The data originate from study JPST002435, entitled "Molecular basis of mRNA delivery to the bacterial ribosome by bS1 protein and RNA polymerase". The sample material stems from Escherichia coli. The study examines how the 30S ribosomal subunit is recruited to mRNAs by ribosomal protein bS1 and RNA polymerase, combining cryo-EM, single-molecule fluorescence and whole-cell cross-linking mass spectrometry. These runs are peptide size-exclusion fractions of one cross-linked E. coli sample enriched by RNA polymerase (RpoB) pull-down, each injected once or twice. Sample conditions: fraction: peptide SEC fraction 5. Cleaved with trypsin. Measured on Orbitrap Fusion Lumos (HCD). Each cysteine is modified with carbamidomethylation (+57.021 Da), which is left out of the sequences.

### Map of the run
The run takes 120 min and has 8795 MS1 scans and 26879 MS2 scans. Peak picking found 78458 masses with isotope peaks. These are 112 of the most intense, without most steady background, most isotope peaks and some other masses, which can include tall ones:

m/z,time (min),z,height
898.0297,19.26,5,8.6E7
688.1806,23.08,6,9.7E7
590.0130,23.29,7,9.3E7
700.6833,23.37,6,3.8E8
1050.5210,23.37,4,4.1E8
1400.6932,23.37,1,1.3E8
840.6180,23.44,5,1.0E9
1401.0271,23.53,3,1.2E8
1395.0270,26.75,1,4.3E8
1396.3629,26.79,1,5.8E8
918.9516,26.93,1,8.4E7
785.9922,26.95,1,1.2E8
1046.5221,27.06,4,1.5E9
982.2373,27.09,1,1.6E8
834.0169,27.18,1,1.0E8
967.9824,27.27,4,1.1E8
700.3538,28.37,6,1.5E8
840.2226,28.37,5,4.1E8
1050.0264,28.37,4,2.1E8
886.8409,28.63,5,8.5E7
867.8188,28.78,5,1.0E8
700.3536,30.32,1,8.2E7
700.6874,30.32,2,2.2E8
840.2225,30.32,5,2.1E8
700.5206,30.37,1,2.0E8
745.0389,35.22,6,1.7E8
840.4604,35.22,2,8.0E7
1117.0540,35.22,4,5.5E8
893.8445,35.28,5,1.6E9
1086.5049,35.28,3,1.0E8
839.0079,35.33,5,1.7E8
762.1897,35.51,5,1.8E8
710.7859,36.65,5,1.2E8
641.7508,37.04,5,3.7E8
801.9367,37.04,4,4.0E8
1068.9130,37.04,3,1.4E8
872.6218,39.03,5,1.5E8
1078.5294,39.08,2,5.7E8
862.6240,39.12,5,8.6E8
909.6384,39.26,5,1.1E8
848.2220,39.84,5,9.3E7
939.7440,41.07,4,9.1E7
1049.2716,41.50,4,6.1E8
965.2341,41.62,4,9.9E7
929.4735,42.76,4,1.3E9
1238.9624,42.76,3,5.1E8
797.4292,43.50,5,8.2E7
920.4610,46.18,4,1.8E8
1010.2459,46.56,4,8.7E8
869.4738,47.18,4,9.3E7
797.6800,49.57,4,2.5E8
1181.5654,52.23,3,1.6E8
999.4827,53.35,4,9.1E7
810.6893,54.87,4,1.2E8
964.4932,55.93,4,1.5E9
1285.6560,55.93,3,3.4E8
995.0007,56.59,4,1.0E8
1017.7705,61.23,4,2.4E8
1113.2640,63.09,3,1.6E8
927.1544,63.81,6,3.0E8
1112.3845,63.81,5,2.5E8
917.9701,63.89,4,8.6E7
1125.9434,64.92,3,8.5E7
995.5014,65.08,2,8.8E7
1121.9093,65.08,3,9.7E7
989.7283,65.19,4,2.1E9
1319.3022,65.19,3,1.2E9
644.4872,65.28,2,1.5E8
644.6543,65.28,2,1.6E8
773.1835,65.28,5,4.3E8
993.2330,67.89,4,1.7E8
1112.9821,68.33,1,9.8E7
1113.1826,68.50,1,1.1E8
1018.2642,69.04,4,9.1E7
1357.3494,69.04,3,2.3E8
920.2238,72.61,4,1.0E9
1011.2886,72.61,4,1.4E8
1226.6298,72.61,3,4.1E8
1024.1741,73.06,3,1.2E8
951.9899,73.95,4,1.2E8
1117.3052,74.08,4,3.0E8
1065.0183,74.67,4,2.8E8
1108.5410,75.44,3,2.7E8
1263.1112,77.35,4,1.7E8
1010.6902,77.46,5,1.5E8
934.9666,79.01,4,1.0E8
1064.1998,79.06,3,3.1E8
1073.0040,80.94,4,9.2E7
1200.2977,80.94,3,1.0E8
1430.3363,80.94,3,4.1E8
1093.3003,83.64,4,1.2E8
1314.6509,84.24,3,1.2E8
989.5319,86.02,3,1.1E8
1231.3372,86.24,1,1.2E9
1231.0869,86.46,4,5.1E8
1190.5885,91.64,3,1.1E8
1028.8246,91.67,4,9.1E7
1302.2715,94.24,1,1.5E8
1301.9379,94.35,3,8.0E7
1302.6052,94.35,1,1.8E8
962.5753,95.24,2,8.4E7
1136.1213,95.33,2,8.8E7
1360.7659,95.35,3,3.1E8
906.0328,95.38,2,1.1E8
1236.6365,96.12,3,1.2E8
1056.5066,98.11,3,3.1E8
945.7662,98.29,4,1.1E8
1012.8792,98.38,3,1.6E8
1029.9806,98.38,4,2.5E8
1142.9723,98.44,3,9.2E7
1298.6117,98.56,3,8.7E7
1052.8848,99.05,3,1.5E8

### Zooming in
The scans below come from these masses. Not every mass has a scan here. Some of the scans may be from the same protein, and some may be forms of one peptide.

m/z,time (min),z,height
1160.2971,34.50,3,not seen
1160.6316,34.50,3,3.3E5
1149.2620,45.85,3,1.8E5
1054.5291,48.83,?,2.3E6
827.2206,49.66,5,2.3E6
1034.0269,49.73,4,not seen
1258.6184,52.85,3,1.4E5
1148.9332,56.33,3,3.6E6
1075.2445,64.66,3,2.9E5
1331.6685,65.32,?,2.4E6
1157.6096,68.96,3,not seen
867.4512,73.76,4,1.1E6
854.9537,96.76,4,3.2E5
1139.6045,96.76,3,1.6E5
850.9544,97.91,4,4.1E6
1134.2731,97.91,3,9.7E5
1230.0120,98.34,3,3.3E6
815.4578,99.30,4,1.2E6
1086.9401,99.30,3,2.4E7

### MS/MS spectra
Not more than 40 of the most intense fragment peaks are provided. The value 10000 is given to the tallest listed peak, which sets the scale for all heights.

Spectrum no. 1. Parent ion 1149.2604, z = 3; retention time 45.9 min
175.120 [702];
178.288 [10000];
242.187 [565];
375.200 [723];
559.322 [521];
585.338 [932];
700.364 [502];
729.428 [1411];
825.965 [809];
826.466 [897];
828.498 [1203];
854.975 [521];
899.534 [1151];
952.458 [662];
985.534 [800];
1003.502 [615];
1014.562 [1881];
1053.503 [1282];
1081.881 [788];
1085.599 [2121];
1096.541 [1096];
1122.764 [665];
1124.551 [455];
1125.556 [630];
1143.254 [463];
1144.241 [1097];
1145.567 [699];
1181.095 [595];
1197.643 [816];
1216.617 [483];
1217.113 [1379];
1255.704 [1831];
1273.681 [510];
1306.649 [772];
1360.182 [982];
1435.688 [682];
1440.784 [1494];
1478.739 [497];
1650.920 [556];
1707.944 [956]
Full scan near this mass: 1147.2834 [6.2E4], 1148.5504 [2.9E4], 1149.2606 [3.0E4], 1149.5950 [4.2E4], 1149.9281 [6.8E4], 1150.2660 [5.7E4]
Shortlist:
#1 TPGHPEIGYTPGVETTTGPLGQGLAN[Deamidated]AVGLAIAER (secure, 99%)
Source protein: Transketolase 2 (tktB, P33570)
Peak labels:
y1	175.120
y3	375.200
y5	559.322
y7	729.428
y17^2	825.965
y17^2 13C	826.466
y8	828.498
y9	899.534
b9	952.458
b20^2	1003.502
y10	1014.562
b10	1053.503
y11	1085.599
b23^2	1124.551
precursor-H2O^3	1143.254
b24^2	1181.095
b25^2	1216.617
y13	1255.704
b13	1306.649
b14	1435.688
y15	1440.784
y17	1650.920
y18	1707.944

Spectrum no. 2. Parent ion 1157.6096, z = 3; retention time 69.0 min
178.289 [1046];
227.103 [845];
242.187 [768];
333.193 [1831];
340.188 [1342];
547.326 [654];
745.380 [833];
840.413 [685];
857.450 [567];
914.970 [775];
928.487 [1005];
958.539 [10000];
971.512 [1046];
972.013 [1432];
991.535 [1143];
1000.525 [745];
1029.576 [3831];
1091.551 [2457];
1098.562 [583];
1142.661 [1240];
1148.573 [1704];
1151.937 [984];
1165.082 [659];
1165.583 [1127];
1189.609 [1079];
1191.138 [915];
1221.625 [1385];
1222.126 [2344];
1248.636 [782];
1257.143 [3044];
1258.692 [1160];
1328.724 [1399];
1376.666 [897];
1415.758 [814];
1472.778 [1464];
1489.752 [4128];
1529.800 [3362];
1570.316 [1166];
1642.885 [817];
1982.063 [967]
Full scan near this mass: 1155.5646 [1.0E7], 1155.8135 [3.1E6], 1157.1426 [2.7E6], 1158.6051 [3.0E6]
Shortlist:
#1 KASQNTLNAYGPMLPELLGGSADLAPSNLTIWK (secure, 99%)
Source protein: Transketolase 2 (tktB, P33570)
Peak labels:
int. PE	227.103
y2	333.193
int. LPE	340.188
y4	547.326
b14^2	745.380
b8	857.450
b17^2	914.970
b9	928.487
y8	958.539
b18^2	971.512
b18^2 13C	972.013
y19^2	991.535
y9	1029.576
b10	1091.551
b22-H2O^2	1098.562
y10	1142.661
b11	1148.573
precursor-NH3^3	1151.937
b23^2	1165.082
b23^2 13C	1165.583
b24^2	1221.625
b24^2 13C	1222.126
b25-NH3^2	1248.636
b25^2	1257.143
y12	1328.724
b13	1376.666
y13	1415.758
y14	1472.778
b14	1489.752
y15	1529.800
y16	1642.885
y19	1982.063

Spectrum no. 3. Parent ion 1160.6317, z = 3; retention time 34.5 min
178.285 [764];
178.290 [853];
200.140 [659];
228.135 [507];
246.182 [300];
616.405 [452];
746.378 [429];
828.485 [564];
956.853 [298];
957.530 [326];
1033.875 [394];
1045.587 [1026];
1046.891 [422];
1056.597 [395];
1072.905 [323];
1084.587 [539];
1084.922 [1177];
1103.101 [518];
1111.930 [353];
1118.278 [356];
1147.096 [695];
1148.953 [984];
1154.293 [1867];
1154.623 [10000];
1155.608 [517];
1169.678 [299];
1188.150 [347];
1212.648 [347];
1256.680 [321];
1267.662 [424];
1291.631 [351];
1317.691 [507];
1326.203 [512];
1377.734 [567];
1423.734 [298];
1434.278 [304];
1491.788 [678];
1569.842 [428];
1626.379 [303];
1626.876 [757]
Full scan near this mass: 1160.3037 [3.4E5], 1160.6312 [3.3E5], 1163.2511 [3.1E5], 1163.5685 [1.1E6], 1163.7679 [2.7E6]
Shortlist:
#1 QVIGVDINQHAVDTINRGEIHIVEPDLASVVK selected as M+1 (probable, 90%)
Source protein: UDP-N-acetyl-D-mannosamine dehydrogenase (wecC, P67066)
Peak labels:
a2	200.140
b2	228.135
y2	246.182
y6	616.405
y8	828.485
y9	957.530
y19^2	1045.587
y29^3	1046.891
y10	1056.597
y30^3	1084.587
y30^3 13C	1084.922
y20^2	1103.101
b21-NH3^2	1147.096
precursor-H2O^3	1154.293
precursor-NH3^3	1154.623
b21^2	1155.608
y11	1169.678
y22^2	1188.150
y23^2	1256.680
b24-NH3^2	1317.691
b24^2	1326.203
y25^2	1377.734
b26-NH3^2	1423.734
y26^2	1434.278
y27^2	1491.788
y29^2	1569.842
y30^2	1626.379
y30^2 13C	1626.876

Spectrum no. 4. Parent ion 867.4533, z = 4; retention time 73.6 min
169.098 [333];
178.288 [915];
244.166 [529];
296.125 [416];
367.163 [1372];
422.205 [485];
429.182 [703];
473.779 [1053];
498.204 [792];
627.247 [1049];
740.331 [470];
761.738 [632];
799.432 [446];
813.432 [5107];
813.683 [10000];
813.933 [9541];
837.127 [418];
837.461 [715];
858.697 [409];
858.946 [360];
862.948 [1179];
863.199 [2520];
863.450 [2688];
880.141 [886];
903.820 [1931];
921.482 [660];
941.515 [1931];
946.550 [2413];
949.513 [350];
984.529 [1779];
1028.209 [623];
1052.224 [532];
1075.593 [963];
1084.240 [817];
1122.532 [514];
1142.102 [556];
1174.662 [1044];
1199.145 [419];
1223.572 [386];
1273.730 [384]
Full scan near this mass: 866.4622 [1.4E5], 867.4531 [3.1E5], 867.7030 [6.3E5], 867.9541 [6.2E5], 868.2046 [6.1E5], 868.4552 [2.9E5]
Shortlist:
#1 ESPAMEIAELIAQWHSGETLVVEPNIHQLPK (secure, 99%)
Source protein: UDP-N-acetyl-D-mannosamine dehydrogenase (wecC, P67066)
Peak labels:
int. PA	169.098
y2	244.166
b3-H2O	296.125
b4-H2O	367.163
int. PAME	429.182
y8^2	473.779
b5-H2O	498.204
b6-H2O	627.247
b7-H2O	740.331
y20^3	761.738
y21^3	799.432
y29^4	813.432
y29^4 13C	813.683
y29^4 13C2	813.933
y22^3	837.127
y15^2	837.461
precursor-H2O^4	862.948
precursor-NH3^4	863.199
precursor-NH3^4 13C	863.450
y23^3	880.141
y24^3	903.820
y25^3	941.515
y8	946.550
y17^2	949.513
y26^3	984.529
y27^3	1028.209
y9	1075.593
y29^3	1084.240
y20^2	1142.102
y10	1174.662
y11	1273.730

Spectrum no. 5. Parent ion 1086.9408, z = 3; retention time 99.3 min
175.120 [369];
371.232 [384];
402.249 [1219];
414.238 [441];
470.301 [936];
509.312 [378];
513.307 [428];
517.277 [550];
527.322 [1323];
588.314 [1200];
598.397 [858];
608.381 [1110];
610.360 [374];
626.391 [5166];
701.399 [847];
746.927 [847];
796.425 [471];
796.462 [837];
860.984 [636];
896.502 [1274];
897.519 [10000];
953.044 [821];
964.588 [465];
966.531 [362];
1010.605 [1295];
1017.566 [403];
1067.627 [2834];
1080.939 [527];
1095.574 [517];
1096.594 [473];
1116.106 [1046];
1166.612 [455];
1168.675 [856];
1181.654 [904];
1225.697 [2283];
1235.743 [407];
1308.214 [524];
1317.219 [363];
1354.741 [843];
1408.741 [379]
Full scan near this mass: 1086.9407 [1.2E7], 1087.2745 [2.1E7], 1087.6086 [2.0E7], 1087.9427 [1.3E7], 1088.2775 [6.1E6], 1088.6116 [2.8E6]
Shortlist:
#1 IVTGVGVPQITAVADAVEALEGTGIPVIADGGIR (secure, 99%)
Source protein: Inosine-5'-monophosphate dehydrogenase (guaB, P0ADG8)
Peak labels:
y1	175.120
b4	371.232
y4	402.249
int. QITA	414.238
b5	470.301
b6-H2O	509.312
y5	517.277
b6	527.322
y6	588.314
a7	598.397
b7-H2O	608.381
int. PQITAV	610.360
b7	626.391
y7	701.399
y9	897.519
b10	964.588
y10	1010.605
y11	1067.627
precursor-H2O^3	1080.939
y12	1168.675
y13	1225.697
b13	1235.743
y27-H2O^2	1308.214
y27^2	1317.219
y14	1354.741

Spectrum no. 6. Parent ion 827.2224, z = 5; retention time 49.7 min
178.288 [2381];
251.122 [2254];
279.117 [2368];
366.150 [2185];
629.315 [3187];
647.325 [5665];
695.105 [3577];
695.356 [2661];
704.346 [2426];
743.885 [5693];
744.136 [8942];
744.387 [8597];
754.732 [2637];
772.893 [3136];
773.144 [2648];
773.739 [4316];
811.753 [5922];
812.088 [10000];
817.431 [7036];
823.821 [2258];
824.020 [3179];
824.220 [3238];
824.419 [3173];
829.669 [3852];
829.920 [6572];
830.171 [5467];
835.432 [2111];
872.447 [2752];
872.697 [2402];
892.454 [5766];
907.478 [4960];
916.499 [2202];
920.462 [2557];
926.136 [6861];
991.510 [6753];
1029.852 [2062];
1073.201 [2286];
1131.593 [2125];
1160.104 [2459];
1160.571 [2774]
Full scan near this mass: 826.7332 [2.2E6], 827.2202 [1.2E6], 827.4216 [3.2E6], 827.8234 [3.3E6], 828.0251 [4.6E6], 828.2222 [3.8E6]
Shortlist:
#1 MFSPAIGIVEDPVTGNANGPMGAWLVHHNVLPHDGNVLR (probable, 90%)
Source protein: Uncharacterized isomerase YddE (yddE, P58292)
Peak labels:
a2	251.122
b2	279.117
b3	366.150
b6-H2O	629.315
b6	647.325
b7	704.346
y20^3	754.732
y21^3	773.739
y22^3	811.753
y22^3 13C	812.088
b8	817.431
precursor-NH3^5	823.821
precursor-NH3^5 13C	824.020
precursor-NH3^5 13C2	824.220
precursor-NH3^5 13C3	824.419
y23^3	835.432
y25^3	892.454
y8	907.478
b9	916.499
y26^3	926.136
y28^3	991.510
y29^3	1029.852
y20^2	1131.593
y21^2	1160.104
b11	1160.571

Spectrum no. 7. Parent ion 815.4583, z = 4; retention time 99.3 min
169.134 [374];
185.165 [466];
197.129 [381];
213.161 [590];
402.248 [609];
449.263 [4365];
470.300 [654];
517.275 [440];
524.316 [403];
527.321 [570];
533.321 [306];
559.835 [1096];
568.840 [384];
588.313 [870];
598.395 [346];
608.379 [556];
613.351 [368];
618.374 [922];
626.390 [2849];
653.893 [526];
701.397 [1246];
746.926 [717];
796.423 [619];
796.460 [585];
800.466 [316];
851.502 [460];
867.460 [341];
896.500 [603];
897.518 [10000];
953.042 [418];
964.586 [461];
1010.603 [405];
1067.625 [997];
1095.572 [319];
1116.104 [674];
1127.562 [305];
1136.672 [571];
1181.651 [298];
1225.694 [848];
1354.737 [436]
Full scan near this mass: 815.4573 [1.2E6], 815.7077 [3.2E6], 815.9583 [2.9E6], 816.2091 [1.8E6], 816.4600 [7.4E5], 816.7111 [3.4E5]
The same neutral mass as scan 5, at another charge and at about the same time. Recurring here: scan 5's y5, y6, y7, y9, y10, y11, y13 and y14.
Shortlist:
#1 IVTGVGVPQITAVADAVEALEGTGIPVIADGGIR (secure, 99%)
Source protein: Inosine-5'-monophosphate dehydrogenase (guaB, P0ADG8)
Peak labels:
int. VP-CO	169.134
a2	185.165
int. VP	197.129
b2	213.161
y4	402.248
y9^2	449.263
b5	470.300
y5	517.275
b6	527.321
y6	588.313
a7	598.395
b7-H2O	608.379
y13^2	613.351
b7	626.390
y7	701.397
y8	800.466
b9	851.502
y9	897.518
b10	964.586
y10	1010.603
y11	1067.625
b12	1136.672
y13	1225.694
y14	1354.737

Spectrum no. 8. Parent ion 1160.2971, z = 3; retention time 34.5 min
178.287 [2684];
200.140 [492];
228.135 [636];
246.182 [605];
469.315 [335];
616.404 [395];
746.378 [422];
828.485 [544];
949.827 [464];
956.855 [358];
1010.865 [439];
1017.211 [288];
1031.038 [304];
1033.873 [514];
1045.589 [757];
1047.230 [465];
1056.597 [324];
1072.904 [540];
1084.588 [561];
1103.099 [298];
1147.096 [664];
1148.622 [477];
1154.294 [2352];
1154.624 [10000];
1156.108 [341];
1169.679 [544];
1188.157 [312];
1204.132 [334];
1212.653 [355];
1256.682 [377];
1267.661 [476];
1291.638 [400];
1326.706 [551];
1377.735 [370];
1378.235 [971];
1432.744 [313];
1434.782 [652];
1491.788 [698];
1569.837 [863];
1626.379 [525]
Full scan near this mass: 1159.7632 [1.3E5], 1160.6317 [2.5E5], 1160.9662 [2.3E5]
Shortlist:
#1 QVIGVDINQHAVDTINRGEIHIVEPDLASVVK (probable, 90%)
Source protein: UDP-N-acetyl-D-mannosamine dehydrogenase (wecC, P67066)
Peak labels:
a2	200.140
b2	228.135
y2	246.182
y6	616.404
y8	828.485
y19^2	1045.589
y10	1056.597
y30^3	1084.588
y20^2	1103.099
b21-NH3^2	1147.096
precursor-H2O^3	1154.294
precursor-NH3^3	1154.624
y11	1169.679
y22^2	1188.157
y23^2	1256.682
y25^2	1377.735
y25^2 13C	1378.235
y27^2	1491.788
y29^2	1569.837
y30^2	1626.379

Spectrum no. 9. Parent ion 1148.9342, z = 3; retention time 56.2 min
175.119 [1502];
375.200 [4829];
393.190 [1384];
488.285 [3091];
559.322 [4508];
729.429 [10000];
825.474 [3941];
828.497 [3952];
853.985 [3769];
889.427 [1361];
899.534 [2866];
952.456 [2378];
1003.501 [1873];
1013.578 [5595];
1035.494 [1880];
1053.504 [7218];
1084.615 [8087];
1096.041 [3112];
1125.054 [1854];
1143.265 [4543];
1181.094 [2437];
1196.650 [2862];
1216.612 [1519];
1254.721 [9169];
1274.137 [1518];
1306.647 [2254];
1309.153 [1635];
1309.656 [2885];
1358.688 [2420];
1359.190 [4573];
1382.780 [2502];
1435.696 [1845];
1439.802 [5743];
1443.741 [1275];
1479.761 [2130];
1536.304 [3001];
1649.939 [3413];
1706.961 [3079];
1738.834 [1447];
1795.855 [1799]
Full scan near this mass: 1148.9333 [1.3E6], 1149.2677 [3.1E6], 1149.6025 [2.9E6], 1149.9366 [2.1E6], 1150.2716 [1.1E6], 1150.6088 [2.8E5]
Compared with scan 1, the neutral mass is about 0.98 Da lighter. Recurring here: scan 1's b24^2, b25^2, y1, y3, y5, y7, y8 and y9. Shifted by that mass: that scan's y10 to 1013.578, y11 to 1084.615, y13 to 1254.721, y15 to 1439.802, y17 to 1649.939.
Shortlist:
#1 TPGHPEIGYTPGVETTTGPLGQGLANAVGLAIAER (secure, 99%)
Source protein: Transketolase 2 (tktB, P33570)
Peak labels:
y1	175.119
y3	375.200
b4	393.190
y4	488.285
y5	559.322
y7	729.429
y17^2	825.474
y8	828.497
y18^2	853.985
b18-H2O^2	889.427
y9	899.534
b9	952.456
b20^2	1003.501
y10	1013.578
b10-H2O	1035.494
b10	1053.504
y11	1084.615
b22^2	1096.041
precursor-NH3^3	1143.265
b24^2	1181.094
y25^2	1196.650
b25^2	1216.612
y13	1254.721
b13	1306.647
b27^2	1309.153
b27^2 13C	1309.656
b28^2	1358.688
b28^2 13C	1359.190
y14	1382.780
b14	1435.696
y15	1439.802
b30^2	1443.741
y17	1649.939
y18	1706.961
b17	1738.834
b18	1795.855

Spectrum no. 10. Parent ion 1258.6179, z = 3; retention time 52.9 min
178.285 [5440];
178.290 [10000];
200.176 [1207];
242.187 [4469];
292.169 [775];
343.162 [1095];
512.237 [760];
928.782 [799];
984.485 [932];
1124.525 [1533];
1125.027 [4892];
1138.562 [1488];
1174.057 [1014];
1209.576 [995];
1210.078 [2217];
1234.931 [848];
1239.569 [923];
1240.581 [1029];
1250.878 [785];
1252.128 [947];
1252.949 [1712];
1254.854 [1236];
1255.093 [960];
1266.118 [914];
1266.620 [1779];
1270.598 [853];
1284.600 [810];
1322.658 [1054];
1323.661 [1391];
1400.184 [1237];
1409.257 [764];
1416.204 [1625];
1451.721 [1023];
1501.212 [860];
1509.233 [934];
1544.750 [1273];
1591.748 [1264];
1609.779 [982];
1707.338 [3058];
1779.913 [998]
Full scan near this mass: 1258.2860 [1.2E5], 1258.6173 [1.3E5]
Shortlist:
#1 ASTTPVEADAWLIAVPTPFKGDHEPDMTYVESAAR selected as M+1 (uncertain, 60%)
Source protein: UDP-N-acetyl-D-mannosamine dehydrogenase (wecC, P67066), if the peptide is right
Peak labels:
b4-H2O	343.162
y20^2	1124.525
y20^2 13C	1125.027
y21^2	1174.057
y22^2	1209.576
y22^2 13C	1210.078
y11	1239.569
y11 13C	1240.581
y23^2	1266.118
y23^2 13C	1266.620
y24^2	1322.658

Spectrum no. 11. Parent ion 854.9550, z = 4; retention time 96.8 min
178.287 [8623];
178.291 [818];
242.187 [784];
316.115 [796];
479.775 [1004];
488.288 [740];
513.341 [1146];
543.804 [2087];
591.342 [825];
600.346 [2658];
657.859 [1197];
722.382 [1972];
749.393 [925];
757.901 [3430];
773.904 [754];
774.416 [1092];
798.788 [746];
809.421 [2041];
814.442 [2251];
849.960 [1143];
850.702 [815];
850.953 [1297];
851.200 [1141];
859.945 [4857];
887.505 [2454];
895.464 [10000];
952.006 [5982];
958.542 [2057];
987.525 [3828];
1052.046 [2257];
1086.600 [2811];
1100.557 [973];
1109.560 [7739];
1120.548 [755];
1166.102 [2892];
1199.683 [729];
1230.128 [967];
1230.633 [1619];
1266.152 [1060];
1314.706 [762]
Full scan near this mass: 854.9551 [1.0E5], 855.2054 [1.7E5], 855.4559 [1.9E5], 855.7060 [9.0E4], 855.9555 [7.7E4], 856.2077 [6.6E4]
Shortlist:
#1 KLTGLCTLAQLDEALATADVLVM[Oxidation]LVDHSQFK (secure, 99%)
Source protein: UDP-N-acetyl-D-mannosamine dehydrogenase (wecC, P67066)
Peak labels:
b2	242.187
int. DEA	316.115
b9^2	479.775
b5	513.341
b10^2	543.804
b11-H2O^2	591.342
b11^2	600.346
b12^2	657.859
b13^2	722.382
b14-NH3^2	749.393
b14^2	757.901
y13^2	773.904
b7	774.416
y14^2	809.421
b15^2	814.442
b16^2	849.960
precursor-NH3^4	850.702
precursor-NH3^4 13C	850.953
precursor-NH3^4 13C2	851.200
y15^2	859.945
b8	887.505
y16^2	895.464
y17^2	952.006
b9	958.542
y18^2	987.525
y19^2	1052.046
b10	1086.600
y20-H2O^2	1100.557
y20^2	1109.560
y9	1120.548
y21^2	1166.102
b11	1199.683
y22^2	1230.128
y22^2 13C	1230.633
b12	1314.706

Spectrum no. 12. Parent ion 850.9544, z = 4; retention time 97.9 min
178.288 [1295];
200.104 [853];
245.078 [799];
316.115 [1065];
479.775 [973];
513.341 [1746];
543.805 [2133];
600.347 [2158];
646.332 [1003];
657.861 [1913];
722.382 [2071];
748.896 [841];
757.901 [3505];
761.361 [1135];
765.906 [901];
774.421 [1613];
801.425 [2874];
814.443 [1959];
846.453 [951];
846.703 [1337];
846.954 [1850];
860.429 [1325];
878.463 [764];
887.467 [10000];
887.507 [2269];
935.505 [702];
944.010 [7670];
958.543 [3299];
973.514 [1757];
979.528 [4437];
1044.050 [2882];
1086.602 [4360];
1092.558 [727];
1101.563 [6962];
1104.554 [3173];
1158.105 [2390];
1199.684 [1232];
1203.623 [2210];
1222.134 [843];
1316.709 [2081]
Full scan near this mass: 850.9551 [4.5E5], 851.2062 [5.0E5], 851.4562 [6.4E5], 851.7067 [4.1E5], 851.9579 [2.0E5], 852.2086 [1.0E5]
Relative to scan 11, this peptide measures about 16.00 Da lighter. Shared peaks include that scan's b10, b10^2, b11, b11^2, b12^2, b13^2, b14^2 and b15^2. Shifted by that mass, divided by the ion's charge: scan 11's y9 to 1104.554, y13^2 to 765.906, y14^2 to 801.425, y16^2 to 887.467, y17^2 to 944.010.
Shortlist:
#1 KLTGLCTLAQLDEALATADVLVMLVDHSQFK (secure, 99%)
Source protein: UDP-N-acetyl-D-mannosamine dehydrogenase (wecC, P67066)
Peak labels:
int. AQ	200.104
int. DE	245.078
int. DEA	316.115
b9^2	479.775
b5	513.341
b10^2	543.805
b11^2	600.347
y5	646.332
b12^2	657.861
b13^2	722.382
b14-H2O^2	748.896
b14^2	757.901
y6	761.361
y13^2	765.906
b7	774.421
y14^2	801.425
b15^2	814.443
precursor-H2O^4	846.453
precursor-NH3^4	846.703
precursor-NH3^4 13C	846.954
y7	860.429
y16-H2O^2	878.463
y16^2	887.467
b8	887.507
y17^2	944.010
b9	958.543
y8	973.514
y18^2	979.528
y19^2	1044.050
b10	1086.602
y20-H2O^2	1092.558
y20^2	1101.563
y9	1104.554
y21^2	1158.105
b11	1199.684
y10	1203.623
y22^2	1222.134
y11	1316.709

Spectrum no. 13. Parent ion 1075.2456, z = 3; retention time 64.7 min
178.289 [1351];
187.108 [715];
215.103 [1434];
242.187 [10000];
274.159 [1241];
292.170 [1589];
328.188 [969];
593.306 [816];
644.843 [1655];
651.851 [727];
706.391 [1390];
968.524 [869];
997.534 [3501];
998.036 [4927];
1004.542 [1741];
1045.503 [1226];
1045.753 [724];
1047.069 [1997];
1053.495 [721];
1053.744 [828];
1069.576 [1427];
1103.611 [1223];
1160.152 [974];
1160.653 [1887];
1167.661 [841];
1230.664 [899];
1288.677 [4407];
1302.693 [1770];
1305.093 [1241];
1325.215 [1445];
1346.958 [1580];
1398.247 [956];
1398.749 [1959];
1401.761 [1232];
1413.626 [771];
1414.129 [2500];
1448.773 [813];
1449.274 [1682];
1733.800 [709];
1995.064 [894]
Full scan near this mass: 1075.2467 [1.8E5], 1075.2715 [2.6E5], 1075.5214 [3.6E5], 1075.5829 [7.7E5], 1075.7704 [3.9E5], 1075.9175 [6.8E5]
Shortlist:
#1 E[Methyl]ALTFDDVLLVPAHSTVLPNTADLSTQLTK (uncertain, 40%)
Source protein: Inosine-5'-monophosphate dehydrogenase (guaB, P0ADG8), if the peptide is right
Peak labels:
a2	187.108
b2	215.103
b3	328.188
int. PAHSTV	593.306
y12^2	644.843
b18^2	968.524
y19^2	997.534
y19^2 13C	998.036
y20^2	1047.069
precursor-NH3^3	1069.576
y21^2	1103.611
y22^2	1160.152
y22^2 13C	1160.653
b11	1230.664
y12	1288.677
y26^2	1398.247
b13	1398.749
y13	1401.761
y27^2	1448.773
y27^2 13C	1449.274

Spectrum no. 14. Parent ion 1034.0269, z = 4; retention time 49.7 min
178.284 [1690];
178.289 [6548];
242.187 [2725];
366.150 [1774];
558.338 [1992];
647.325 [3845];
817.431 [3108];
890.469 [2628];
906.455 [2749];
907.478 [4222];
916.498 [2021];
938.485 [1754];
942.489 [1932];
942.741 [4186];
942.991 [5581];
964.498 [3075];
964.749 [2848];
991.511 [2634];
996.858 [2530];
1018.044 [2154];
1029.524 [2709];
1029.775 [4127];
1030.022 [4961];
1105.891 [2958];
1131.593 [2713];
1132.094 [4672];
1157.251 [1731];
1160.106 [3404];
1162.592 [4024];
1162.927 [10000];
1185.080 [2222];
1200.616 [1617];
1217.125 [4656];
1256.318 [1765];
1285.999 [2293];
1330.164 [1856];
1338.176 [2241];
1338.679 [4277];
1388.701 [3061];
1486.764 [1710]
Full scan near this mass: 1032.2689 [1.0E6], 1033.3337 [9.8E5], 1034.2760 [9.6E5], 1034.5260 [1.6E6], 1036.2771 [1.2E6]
Shortlist:
#1 MFSPAIGIVEDPVTGNANGPMGAWLVHHNVLPHDGNVLR selected as M+1 (probable, 90%)
Source protein: Uncharacterized isomerase YddE (yddE, P58292)
Peak labels:
b3	366.150
y5	558.338
b6	647.325
b8	817.431
y8	907.478
b9	916.498
y36^4	942.489
y36^4 13C	942.741
y36^4 13C2	942.991
y28^3	991.511
precursor-NH3^4	1029.524
precursor-NH3^4 13C	1029.775
precursor-NH3^4 13C2	1030.022
y31^3	1105.891
y20^2	1131.593
y20^2 13C	1132.094
y21^2	1160.106
y33^3	1162.592
y33^3 13C	1162.927
y22^2	1217.125
y36^3	1256.318
y25^2	1338.176
b13-H2O	1338.679
y26^2	1388.701
y28^2	1486.764

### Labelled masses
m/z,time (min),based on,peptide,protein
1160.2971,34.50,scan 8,QVIGVDINQHAVDTINRGEIHIVEPDLASVVK,wecC
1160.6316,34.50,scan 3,QVIGVDINQHAVDTINRGEIHIVEPDLASVVK selected as M+1,wecC
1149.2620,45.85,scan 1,TPGHPEIGYTPGVETTTGPLGQGLAN[Deamidated]AVGLAIAER,tktB
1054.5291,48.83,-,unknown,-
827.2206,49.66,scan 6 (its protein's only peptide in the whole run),MFSPAIGIVEDPVTGNANGPMGAWLVHHNVLPHDGNVLR,yddE (rests on one peptide)
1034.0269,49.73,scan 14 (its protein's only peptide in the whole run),MFSPAIGIVEDPVTGNANGPMGAWLVHHNVLPHDGNVLR selected as M+1,yddE (rests on one peptide)
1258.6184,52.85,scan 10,ASTTPVEADAWLIAVPTPFKGDHEPDMTYVESAAR selected as M+1 (uncertain),"wecC, if the peptide is right"
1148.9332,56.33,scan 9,TPGHPEIGYTPGVETTTGPLGQGLANAVGLAIAER,tktB
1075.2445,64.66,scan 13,E[Methyl]ALTFDDVLLVPAHSTVLPNTADLSTQLTK (only a guess),"guaB, if the peptide is right"
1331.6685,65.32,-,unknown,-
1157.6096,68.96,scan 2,KASQNTLNAYGPMLPELLGGSADLAPSNLTIWK,tktB
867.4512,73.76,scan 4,ESPAMEIAELIAQWHSGETLVVEPNIHQLPK,wecC
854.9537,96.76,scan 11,KLTGLCTLAQLDEALATADVLVM[Oxidation]LVDHSQFK,wecC
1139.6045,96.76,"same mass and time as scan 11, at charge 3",KLTGLCTLAQLDEALATADVLVM[Oxidation]LVDHSQFK,wecC
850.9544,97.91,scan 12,KLTGLCTLAQLDEALATADVLVMLVDHSQFK,wecC
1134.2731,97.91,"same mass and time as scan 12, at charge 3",KLTGLCTLAQLDEALATADVLVMLVDHSQFK,wecC
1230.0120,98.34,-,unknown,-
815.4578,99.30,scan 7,IVTGVGVPQITAVADAVEALEGTGIPVIADGGIR,guaB
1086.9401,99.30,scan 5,IVTGVGVPQITAVADAVEALEGTGIPVIADGGIR,guaB

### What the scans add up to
- Scans 1, 2 and 9: 2 peptides of Transketolase 2 (tktB, P33570). These scans cover residues 96-130 and 358-390 of its 667 residues.
- Scans 3, 4, 8, 11 and 12: 3 peptides of UDP-N-acetyl-D-mannosamine dehydrogenase (wecC, P67066). These scans cover residues 28-59 and 339-400 of its 420 residues. Scan 10 may belong here too.